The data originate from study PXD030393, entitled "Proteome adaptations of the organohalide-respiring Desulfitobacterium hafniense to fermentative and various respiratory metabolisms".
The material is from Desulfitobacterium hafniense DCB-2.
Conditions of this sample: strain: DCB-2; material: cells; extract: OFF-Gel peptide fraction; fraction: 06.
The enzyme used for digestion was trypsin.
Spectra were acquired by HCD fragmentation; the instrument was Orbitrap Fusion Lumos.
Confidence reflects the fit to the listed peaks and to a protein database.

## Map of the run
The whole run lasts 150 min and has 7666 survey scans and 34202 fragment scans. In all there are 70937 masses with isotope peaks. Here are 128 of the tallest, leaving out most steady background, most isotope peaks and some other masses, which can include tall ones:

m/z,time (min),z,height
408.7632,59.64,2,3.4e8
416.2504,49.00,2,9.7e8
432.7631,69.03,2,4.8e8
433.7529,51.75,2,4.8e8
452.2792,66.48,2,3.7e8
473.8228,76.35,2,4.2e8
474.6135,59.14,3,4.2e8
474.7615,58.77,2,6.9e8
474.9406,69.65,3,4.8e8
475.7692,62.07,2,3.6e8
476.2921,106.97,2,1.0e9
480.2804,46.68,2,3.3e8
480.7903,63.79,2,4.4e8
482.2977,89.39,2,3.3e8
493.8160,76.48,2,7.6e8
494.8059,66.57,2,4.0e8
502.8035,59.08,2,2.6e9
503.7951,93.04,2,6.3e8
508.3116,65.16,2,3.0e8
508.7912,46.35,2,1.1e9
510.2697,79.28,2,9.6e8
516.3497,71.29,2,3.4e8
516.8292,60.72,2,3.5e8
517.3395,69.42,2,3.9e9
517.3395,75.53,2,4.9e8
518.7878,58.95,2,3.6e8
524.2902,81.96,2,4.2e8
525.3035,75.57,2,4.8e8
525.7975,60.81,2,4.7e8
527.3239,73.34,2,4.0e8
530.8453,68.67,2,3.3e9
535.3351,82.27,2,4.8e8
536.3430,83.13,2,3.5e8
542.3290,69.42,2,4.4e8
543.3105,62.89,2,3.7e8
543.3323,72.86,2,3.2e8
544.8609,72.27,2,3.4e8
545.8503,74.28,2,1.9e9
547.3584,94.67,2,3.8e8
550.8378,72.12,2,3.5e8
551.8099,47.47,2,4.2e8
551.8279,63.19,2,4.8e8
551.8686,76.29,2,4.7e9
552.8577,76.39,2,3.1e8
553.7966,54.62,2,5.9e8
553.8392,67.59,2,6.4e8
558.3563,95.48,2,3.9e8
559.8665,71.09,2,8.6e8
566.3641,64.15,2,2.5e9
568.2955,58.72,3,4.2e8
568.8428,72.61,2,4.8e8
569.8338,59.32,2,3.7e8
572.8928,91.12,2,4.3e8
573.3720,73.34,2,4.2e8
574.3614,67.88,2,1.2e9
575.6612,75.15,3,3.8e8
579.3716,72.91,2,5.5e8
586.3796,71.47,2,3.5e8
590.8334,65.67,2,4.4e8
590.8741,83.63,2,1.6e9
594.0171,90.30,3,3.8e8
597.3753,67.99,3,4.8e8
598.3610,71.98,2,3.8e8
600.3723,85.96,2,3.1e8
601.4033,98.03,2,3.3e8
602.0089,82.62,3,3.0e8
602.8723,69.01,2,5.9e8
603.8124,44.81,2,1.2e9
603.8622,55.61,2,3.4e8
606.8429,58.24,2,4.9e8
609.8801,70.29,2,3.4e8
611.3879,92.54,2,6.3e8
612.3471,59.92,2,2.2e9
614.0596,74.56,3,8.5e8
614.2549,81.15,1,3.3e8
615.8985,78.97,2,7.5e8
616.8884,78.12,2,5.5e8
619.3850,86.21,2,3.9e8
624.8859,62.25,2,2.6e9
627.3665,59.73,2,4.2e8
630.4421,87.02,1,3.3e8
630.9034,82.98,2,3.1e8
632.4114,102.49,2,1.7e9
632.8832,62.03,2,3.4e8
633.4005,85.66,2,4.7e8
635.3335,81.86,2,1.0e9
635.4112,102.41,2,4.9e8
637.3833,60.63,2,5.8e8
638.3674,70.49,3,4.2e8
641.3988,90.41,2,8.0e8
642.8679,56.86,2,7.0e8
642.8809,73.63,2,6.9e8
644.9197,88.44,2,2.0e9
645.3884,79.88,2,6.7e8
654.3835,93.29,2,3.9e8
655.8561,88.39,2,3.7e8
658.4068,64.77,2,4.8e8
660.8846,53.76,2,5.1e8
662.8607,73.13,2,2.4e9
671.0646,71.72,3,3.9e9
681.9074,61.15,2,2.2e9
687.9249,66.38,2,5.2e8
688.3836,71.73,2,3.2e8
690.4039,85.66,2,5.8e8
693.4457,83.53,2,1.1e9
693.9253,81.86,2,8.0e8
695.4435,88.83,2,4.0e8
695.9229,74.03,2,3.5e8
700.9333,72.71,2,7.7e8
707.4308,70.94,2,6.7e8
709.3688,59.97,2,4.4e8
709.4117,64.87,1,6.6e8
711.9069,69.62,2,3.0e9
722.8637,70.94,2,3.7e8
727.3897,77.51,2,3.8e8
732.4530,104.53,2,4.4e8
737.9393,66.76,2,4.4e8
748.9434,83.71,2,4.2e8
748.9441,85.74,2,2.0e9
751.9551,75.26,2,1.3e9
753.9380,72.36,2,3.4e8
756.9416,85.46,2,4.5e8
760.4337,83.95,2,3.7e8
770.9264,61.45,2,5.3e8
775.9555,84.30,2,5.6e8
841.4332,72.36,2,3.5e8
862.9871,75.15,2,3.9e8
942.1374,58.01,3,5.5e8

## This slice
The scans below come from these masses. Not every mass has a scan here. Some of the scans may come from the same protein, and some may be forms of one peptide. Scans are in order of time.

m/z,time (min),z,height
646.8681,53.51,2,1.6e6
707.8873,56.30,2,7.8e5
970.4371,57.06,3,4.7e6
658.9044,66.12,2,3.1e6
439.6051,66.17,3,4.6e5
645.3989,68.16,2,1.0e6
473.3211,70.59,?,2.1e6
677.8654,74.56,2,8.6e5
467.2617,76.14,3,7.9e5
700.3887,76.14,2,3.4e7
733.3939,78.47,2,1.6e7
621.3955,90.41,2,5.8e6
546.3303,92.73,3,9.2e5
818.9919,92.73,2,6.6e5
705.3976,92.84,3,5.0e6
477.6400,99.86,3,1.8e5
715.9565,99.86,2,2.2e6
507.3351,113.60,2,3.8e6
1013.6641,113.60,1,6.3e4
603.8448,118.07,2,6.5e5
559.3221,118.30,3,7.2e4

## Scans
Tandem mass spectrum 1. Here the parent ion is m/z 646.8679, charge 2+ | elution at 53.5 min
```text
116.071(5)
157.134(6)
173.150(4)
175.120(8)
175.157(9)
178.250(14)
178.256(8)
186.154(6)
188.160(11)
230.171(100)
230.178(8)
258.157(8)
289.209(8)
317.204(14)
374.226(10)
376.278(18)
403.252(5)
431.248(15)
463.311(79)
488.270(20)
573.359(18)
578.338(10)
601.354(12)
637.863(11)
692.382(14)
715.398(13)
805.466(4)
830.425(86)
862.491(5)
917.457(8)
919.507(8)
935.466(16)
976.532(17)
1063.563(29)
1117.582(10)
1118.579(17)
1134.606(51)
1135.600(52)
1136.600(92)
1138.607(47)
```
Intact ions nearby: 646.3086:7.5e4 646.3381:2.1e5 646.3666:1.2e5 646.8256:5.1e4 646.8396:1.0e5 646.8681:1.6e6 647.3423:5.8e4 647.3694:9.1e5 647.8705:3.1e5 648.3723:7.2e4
Peak identities: 230.17 (whole tag), 289.21 (a1), 317.20 (b1), 374.23 (b2), 376.28 (y1), 403.25 (a3), 431.25 (b3), 463.31 (y2), 488.27 (b4), 573.36 (a5), 578.34 (y3), 601.35 (b5), 637.86 (precursor-H2O(2+)), 692.38 (y4), 715.40 (b6), 805.47 (y5), 830.43 (b7), 862.49 (y6), 917.46 (b8), 919.51 (y7), 976.53 (y8)
Possible sequences:
1. [TMT6plex]-SGGGLNDSK[TMT6plex] | 99%

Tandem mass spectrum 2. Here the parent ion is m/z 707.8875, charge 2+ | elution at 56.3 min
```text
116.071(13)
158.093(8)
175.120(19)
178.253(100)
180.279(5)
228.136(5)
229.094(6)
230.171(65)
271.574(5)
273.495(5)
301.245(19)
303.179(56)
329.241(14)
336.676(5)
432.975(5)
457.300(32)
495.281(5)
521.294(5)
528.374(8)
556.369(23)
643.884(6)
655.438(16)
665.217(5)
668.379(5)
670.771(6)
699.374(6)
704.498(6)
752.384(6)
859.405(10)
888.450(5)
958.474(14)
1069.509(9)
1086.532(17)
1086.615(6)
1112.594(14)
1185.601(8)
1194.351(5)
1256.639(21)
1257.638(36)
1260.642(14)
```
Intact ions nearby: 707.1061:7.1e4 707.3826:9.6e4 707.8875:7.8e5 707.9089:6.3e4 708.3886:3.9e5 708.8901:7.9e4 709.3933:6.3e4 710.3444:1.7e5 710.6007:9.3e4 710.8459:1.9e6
Peak identities: 158.09 (y1-NH3), 175.12 (y1), 228.14 (int. QV), 229.09 (int. NN), 230.17 (whole tag), 301.25 (a1), 303.18 (y3), 329.24 (b1), 457.30 (b2), 528.37 (a3), 556.37 (b3), 655.44 (b4), 699.37 (precursor-NH3(2+)), 859.41 (y8), 958.47 (y9), 1069.51 (y10-NH3), 1086.53 (y10), 1112.59 (b8)
Possible sequences:
1. [TMT6plex]-VQVVNNNN[Deamidated]GAR | 99%

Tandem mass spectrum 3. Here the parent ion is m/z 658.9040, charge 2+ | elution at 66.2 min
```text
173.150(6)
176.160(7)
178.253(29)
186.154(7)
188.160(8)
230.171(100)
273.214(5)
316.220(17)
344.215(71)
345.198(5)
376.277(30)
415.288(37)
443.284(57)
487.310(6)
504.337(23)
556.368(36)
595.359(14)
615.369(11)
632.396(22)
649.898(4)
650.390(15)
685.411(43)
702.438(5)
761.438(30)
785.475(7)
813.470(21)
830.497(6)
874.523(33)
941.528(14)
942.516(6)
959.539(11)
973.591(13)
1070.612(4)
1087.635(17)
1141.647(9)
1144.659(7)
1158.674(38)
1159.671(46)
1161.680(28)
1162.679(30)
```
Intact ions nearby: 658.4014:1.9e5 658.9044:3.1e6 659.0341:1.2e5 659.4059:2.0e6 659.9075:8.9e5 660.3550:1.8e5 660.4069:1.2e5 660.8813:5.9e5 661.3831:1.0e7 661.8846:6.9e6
Peak identities: 230.17 (whole tag), 316.22 (a1), 344.22 (b1), 376.28 (y1), 415.29 (a2), 443.28 (b2), 487.31 (y2-NH3), 504.34 (y2), 556.37 (b3), 615.37 (y3-NH3), 632.40 (y3), 649.90 (precursor-H2O(2+)), 650.39 (precursor-NH3(2+)), 685.41 (b4), 761.44 (y4), 785.48 (a5), 813.47 (b5), 874.52 (y5), 941.53 (b6), 973.59 (y6)
Possible sequences:
1. [TMT6plex]-NVLEQQK[TMT6plex] | 99%

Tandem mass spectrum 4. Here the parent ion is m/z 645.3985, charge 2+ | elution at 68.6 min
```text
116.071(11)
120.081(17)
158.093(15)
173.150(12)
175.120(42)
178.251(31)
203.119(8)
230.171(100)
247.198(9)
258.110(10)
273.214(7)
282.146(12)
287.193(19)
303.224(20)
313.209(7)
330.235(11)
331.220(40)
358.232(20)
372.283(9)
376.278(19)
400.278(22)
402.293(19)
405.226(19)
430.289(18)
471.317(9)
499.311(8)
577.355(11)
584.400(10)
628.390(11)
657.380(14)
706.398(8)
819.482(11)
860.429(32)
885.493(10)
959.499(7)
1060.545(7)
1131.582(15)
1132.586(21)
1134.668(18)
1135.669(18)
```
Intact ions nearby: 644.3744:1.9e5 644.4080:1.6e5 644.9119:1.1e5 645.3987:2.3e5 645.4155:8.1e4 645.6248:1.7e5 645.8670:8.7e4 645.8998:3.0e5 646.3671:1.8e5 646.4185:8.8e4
Peak identities: 230.17 (whole tag), 330.24 (a1), 358.23 (b1), 376.28 (y1), 471.32 (b2), 577.36 (y3), 584.40 (b3), 706.40 (y4), 819.48 (y5)
Possible sequences:
1. [TMT6plex]-QILESNK[TMT6plex] | 90%

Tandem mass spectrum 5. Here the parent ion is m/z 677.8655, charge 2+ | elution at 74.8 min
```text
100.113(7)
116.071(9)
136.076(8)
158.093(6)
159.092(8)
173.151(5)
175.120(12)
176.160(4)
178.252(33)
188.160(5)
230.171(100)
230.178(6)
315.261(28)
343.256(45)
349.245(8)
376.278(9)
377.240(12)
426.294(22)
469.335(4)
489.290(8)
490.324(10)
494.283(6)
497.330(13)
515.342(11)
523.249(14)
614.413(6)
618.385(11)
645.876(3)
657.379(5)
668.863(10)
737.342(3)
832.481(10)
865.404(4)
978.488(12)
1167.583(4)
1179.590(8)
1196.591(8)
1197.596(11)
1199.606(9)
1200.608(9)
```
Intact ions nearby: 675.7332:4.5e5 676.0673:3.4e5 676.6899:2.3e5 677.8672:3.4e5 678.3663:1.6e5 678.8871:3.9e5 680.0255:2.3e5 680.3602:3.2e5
Peak identities: 158.09 (y1-NH3), 175.12 (y1), 230.17 (whole tag), 349.25 (a1), 377.24 (b1), 490.32 (b2), 523.25 (y5), 618.39 (b3), 668.86 (precursor-H2O(2+)), 737.34 (y7), 832.48 (b5), 865.40 (y8), 978.49 (y9)
Possible sequences:
1. [TMT6plex]-FIQVDSSSSR | 85%

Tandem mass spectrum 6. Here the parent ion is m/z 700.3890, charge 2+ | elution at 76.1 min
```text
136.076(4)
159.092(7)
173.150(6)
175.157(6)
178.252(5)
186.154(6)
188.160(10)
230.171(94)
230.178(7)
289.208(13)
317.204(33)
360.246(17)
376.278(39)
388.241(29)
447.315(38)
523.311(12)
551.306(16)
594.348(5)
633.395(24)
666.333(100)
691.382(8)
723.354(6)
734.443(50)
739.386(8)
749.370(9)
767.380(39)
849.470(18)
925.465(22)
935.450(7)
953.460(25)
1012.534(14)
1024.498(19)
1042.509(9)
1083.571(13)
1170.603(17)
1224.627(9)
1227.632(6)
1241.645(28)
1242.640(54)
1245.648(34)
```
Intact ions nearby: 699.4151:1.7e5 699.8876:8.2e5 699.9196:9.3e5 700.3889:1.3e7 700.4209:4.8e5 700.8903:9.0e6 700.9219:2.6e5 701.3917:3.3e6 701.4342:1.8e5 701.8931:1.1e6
Peak identities: 136.08 (imm. Y), 159.09 (imm. W), 230.17 (whole tag), 289.21 (a1), 317.20 (b1), 360.25 (a2), 376.28 (y1), 388.24 (b2), 447.32 (y2), 523.31 (a3), 551.31 (b3), 633.40 (y3), 666.33 (b4), 691.38 (precursor-H2O(2+)), 734.44 (y4), 739.39 (a5), 749.37 (b5-H2O), 767.38 (b5), 849.47 (y5), 925.47 (a6), 935.45 (b6-H2O), 953.46 (b6), 1012.53 (y6), 1024.50 (b7), 1083.57 (y7)
Possible sequences:
1. [TMT6plex]-SAYDTWAK[TMT6plex] | 99%

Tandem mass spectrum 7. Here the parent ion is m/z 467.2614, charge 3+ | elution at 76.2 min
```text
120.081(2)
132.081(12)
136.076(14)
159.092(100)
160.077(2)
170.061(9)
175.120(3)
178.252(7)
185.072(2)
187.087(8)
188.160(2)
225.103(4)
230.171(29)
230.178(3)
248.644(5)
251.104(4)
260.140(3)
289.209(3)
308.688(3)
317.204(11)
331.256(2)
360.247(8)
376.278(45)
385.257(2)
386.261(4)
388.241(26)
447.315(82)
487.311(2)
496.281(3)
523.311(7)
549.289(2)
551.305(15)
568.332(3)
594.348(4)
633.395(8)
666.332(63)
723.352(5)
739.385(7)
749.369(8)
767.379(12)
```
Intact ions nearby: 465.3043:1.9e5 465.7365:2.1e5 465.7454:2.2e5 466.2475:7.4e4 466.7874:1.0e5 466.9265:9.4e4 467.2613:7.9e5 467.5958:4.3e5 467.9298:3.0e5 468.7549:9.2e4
The same neutral mass as scan 6, at another charge and at about the same time. Recurring here: that scan's b1, b2, b3, b4, b5, y1, y2 and y3.
Peak identities: 136.08 (imm. Y), 159.09 (imm. W), 230.17 (whole tag), 289.21 (a1), 308.69 (y3-NH3(2+)), 317.20 (b1), 360.25 (a2), 376.28 (y1), 388.24 (b2), 447.32 (y2), 523.31 (a3), 551.31 (b3), 633.40 (y3), 666.33 (b4), 739.39 (a5), 749.37 (b5-H2O), 767.38 (b5)
Possible sequences:
1. [TMT6plex]-SAYDTWAK[TMT6plex] | 99%

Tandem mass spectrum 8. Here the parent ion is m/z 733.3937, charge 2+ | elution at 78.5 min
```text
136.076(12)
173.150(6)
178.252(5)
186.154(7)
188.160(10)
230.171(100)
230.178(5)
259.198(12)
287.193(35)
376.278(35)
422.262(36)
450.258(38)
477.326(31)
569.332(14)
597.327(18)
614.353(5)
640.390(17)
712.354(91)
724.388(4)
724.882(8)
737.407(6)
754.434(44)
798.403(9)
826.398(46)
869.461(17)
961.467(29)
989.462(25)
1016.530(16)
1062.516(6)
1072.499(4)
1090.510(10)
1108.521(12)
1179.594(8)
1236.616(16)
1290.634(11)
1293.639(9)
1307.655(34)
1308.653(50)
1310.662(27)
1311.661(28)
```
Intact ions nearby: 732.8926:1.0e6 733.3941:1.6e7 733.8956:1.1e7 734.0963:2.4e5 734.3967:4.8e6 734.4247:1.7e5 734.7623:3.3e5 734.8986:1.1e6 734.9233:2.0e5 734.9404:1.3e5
Peak identities: 136.08 (imm. Y), 230.17 (whole tag), 259.20 (a1), 287.19 (b1), 376.28 (y1), 422.26 (a2), 450.26 (b2), 477.33 (y2), 569.33 (a3), 597.33 (b3), 640.39 (y3), 712.35 (b4), 724.39 (precursor-H2O(2+)), 724.88 (precursor-NH3(2+)), 737.41 (y4-NH3), 754.43 (y4), 798.40 (a5), 826.40 (b5), 869.46 (y5), 961.47 (a6), 989.46 (b6), 1016.53 (y6), 1062.52 (a7), 1072.50 (b7-H2O), 1090.51 (b7), 1179.59 (y7)
Possible sequences:
1. [TMT6plex]-GYFDNYTK[TMT6plex] | 99%

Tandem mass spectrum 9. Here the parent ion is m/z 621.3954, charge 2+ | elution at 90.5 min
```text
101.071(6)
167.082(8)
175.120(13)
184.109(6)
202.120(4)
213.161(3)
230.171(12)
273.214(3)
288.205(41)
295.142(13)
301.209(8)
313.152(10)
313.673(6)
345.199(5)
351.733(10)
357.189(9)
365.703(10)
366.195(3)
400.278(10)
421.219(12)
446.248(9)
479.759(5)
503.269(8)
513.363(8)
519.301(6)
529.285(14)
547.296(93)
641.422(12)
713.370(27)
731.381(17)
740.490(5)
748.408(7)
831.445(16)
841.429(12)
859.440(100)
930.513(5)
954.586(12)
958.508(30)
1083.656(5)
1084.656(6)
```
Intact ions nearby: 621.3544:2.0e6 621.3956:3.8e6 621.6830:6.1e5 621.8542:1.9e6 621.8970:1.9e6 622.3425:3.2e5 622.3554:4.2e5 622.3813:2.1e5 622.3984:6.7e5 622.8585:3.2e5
Peak identities: 101.07 (imm. Q), 175.12 (y1), 230.17 (whole tag), 273.21 (a1), 288.21 (y2), 301.21 (b1), 400.28 (b2), 513.36 (b3), 641.42 (b4), 740.49 (b5), 954.59 (b7)
Possible sequences:
1. [TMT6plex]-AVIQVVDIR | 99%

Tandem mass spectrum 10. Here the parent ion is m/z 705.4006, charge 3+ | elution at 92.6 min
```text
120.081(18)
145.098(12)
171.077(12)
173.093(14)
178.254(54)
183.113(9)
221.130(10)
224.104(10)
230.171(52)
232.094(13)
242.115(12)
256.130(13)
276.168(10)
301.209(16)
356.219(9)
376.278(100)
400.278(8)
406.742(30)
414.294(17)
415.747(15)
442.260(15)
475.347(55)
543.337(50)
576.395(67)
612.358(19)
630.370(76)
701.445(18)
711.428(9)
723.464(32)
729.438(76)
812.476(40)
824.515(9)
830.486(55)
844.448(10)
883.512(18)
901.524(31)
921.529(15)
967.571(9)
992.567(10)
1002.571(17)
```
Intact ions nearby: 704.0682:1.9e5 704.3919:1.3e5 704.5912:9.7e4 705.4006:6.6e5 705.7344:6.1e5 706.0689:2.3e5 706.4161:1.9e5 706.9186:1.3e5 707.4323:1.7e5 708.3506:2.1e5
Peak identities: no assignments
Possible sequences: none found

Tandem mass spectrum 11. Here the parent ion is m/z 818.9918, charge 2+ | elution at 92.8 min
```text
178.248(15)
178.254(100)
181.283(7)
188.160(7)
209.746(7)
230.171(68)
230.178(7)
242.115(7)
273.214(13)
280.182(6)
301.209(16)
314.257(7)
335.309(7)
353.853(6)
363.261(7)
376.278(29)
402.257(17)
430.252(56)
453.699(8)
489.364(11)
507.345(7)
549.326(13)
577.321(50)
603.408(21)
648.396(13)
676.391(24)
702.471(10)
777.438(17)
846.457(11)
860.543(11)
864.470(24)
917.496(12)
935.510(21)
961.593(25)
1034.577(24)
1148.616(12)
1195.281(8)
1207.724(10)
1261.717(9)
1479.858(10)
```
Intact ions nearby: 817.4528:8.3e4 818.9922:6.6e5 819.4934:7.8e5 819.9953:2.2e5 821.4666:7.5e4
Peak identities: 230.17 (whole tag), 273.21 (a1), 301.21 (b1), 376.28 (y1), 402.26 (a2), 430.25 (b2), 489.36 (y2), 549.33 (a3), 577.32 (b3), 603.41 (y3), 648.40 (a4), 676.39 (b4), 702.47 (y4), 777.44 (b5), 846.46 (b6-H2O), 860.54 (y6), 864.47 (b6), 917.50 (b7-H2O), 935.51 (b7), 961.59 (y7), 1034.58 (b8), 1148.62 (b9), 1207.72 (y9), 1261.72 (b10)
Possible sequences:
1. [TMT6plex]-AEFVTSAVNIK[TMT6plex] | 99%

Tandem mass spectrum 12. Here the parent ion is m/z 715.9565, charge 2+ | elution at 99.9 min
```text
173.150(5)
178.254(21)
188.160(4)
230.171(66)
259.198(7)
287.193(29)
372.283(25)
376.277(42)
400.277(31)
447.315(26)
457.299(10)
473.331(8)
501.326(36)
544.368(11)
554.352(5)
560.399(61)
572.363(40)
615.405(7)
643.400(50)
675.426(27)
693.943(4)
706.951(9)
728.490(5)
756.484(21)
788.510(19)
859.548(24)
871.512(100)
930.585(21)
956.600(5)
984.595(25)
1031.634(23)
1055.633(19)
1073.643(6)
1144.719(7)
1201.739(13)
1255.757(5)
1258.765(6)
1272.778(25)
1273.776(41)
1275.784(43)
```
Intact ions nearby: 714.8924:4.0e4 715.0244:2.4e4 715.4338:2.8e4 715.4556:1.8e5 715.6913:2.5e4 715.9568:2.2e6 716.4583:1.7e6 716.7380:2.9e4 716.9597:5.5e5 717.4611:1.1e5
Peak identities: 230.17 (whole tag), 259.20 (a1), 287.19 (b1), 372.28 (a2), 376.28 (y1), 400.28 (b2), 447.32 (y2), 473.33 (a3), 501.33 (b3), 544.37 (a4), 554.35 (b4-H2O), 560.40 (y3), 572.36 (b4), 615.41 (a5), 643.40 (b5), 675.43 (y4), 706.95 (precursor-H2O(2+)), 728.49 (a6), 756.48 (b6), 788.51 (y5), 859.55 (y6), 871.51 (b7), 930.59 (y7), 956.60 (a8), 984.60 (b8), 1031.63 (y8), 1055.63 (b9), 1144.72 (y9)
Possible sequences:
1. [TMT6plex]-GLTAALDLAK[TMT6plex] | 99%

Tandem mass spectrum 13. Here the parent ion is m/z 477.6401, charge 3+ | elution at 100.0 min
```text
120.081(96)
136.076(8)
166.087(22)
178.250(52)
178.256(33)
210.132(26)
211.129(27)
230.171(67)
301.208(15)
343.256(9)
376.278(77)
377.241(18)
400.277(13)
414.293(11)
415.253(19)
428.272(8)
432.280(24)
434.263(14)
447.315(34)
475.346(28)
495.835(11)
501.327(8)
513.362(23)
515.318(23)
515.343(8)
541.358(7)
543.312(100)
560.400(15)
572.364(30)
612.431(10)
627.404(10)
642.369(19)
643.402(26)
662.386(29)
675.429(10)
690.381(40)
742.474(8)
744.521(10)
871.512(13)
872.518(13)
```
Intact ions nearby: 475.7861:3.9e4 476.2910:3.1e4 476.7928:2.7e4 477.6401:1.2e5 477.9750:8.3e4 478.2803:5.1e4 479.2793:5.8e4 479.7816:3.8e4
Same neutral mass as scan 12, at another charge and at about the same time. Recurring here: scan 12's b3, b4, b5, b7, y1, y2, y3 and y4.
Peak identities: 230.17 (whole tag), 376.28 (y1), 400.28 (b2), 447.32 (y2), 501.33 (b3), 560.40 (y3), 572.36 (b4), 643.40 (b5), 675.43 (y4), 871.51 (b7), 872.52 (b7 13C)
Possible sequences:
1. [TMT6plex]-GLTAALDLAK[TMT6plex] | 98%

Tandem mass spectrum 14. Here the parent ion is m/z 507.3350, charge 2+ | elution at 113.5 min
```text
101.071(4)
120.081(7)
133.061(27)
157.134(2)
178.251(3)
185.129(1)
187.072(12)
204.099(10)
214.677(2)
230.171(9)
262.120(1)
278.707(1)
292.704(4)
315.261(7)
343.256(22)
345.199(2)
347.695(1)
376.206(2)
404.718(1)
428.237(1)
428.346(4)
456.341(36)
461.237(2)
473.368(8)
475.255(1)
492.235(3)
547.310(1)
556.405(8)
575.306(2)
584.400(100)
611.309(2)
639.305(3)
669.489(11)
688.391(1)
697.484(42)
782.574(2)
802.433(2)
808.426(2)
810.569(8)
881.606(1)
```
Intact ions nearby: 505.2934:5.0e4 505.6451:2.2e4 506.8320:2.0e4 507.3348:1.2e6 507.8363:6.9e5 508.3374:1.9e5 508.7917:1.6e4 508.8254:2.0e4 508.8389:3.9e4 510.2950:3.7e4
Peak identities: 101.07 (imm. Q), 133.06 (y1), 157.13 (int. LA-CO), 185.13 (int. LA), 187.07 (y2-NH3), 204.10 (y2), 230.17 (whole tag), 315.26 (a1), 343.26 (b1), 428.35 (a2), 456.34 (b2), 556.41 (a3), 584.40 (b3), 669.49 (a4), 697.48 (b4), 782.57 (a5), 810.57 (b5), 881.61 (b6)
Possible sequences:
1. [TMT6plex]-LIQILAN | 99%

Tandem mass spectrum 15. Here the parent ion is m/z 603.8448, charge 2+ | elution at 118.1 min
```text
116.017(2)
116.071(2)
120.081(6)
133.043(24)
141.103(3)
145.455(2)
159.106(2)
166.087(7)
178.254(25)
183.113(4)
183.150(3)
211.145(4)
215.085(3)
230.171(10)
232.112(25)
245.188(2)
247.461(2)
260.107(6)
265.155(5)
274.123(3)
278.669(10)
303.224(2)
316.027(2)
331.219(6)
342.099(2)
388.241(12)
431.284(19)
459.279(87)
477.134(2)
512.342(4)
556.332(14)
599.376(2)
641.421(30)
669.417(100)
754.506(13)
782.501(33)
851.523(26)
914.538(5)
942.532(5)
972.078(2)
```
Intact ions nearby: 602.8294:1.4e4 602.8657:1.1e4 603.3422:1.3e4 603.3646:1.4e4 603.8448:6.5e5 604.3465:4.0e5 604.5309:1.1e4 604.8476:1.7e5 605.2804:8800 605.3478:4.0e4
Peak identities: 120.08 (imm. F), 133.04 (imm. C(cam)), 166.09 (y1), 183.15 (int. PL-CO), 211.15 (int. PL), 230.17 (whole tag), 232.11 (int. C[Carbamidomethyl]V-CO), 260.11 (int. C[Carbamidomethyl]V), 265.16 (y2), 274.12 (int. IC[Carbamidomethyl]), 303.22 (a1), 331.22 (b1), 388.24 (b2), 431.28 (a3), 459.28 (b3), 556.33 (b4), 641.42 (a5), 669.42 (b5), 754.51 (a6), 782.50 (b6), 914.54 (a7), 942.53 (b7)
Possible sequences:
1. [TMT6plex]-TGAPLIC[Carbamidomethyl]VF | 99%

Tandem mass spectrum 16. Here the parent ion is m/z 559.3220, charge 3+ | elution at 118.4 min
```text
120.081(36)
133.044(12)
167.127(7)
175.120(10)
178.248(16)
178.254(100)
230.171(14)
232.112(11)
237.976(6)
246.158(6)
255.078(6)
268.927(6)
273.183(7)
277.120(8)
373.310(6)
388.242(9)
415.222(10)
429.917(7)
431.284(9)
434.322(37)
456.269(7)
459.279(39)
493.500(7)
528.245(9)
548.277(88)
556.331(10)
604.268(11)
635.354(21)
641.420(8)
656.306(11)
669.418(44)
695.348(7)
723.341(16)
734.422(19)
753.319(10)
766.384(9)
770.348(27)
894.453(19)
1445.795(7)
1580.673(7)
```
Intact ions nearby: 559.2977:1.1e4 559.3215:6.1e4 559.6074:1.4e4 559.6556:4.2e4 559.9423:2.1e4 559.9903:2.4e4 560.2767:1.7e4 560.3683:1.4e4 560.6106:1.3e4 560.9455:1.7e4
Relative to scan 15, the neutral mass is about 469.27 Da heavier. Recurring here: scan 15's b2, b3, b4 and b5. Shifted by that mass: scan 15's y1 to 635.35 (y5 here), y2 to 734.42 (y6 here).
Peak identities: 120.08 (imm. F), 133.04 (imm. C(cam)), 175.12 (y1), 230.17 (whole tag), 246.16 (y2), 388.24 (b2), 431.28 (a3), 459.28 (b3), 556.33 (b4), 635.35 (y5), 641.42 (a5), 669.42 (b5), 734.42 (y6), 894.45 (y7)
Possible sequences:
1. [TMT6plex]-TGAPLIC[Carbamidomethyl]VFELAR | 99%

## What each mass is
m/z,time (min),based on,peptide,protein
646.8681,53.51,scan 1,[TMT6plex]-SGGGLNDSK[TMT6plex],mtgB
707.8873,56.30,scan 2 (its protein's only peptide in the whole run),[TMT6plex]-VQVVNNNN[Deamidated]GAR,panD (rests on one peptide)
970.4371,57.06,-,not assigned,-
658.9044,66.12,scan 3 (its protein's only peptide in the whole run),[TMT6plex]-NVLEQQK[TMT6plex],"Efflux transporter, RND family, MFP subunit (B8FXS4) (rests on one peptide)"
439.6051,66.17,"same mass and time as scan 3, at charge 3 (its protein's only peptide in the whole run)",[TMT6plex]-NVLEQQK[TMT6plex],"Efflux transporter, RND family, MFP subunit (B8FXS4) (rests on one peptide)"
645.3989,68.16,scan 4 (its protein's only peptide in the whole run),[TMT6plex]-QILESNK[TMT6plex],Sporulation transcriptional regulator SpoIIID (B8FZ07) (rests on one peptide)
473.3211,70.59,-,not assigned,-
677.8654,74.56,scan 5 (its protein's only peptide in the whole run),[TMT6plex]-FIQVDSSSSR,histidine kinase (B8G0T5) (rests on one peptide)
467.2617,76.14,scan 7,[TMT6plex]-SAYDTWAK[TMT6plex],mtgB
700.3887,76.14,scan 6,[TMT6plex]-SAYDTWAK[TMT6plex],mtgB
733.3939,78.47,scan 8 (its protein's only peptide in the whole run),[TMT6plex]-GYFDNYTK[TMT6plex],Coenzyme F420:L-glutamate ligase-like domain-containing protein (B8G0H1) (rests on one peptide)
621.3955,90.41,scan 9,[TMT6plex]-AVIQVVDIR,engB
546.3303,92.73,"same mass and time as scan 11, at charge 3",[TMT6plex]-AEFVTSAVNIK[TMT6plex],engB
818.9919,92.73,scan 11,[TMT6plex]-AEFVTSAVNIK[TMT6plex],engB
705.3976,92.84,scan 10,not assigned,-
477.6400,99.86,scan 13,[TMT6plex]-GLTAALDLAK[TMT6plex],FAD dependent oxidoreductase (B8G1B5)
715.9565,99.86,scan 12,[TMT6plex]-GLTAALDLAK[TMT6plex],FAD dependent oxidoreductase (B8G1B5)
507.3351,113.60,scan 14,[TMT6plex]-LIQILAN,"Transcriptional regulator, GntR family (B8FY52)"
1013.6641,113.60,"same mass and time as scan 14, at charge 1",[TMT6plex]-LIQILAN,"Transcriptional regulator, GntR family (B8FY52)"
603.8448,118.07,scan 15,[TMT6plex]-TGAPLIC[Carbamidomethyl]VF,DSY1309
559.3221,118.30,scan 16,[TMT6plex]-TGAPLIC[Carbamidomethyl]VFELAR,DSY1309

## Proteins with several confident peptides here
- Scans 1, 6 and 7: 2 peptides of Glycine betaine methyltransferase (mtgB, Q24SP7). These scans cover residues 313-321 and 425-432 of its 479 residues.
- Scans 9 and 11: 2 peptides of Probable GTP-binding protein EngB (engB, B8FVH0). These scans cover residues 7-17 and 109-117 of its 201 residues.
- Scans 15 and 16: 2 peptides of UPF0173 metal-dependent hydrolase DSY1309 (DSY1309, Q24XZ4). These scans cover residues 68-80 of its 236 residues.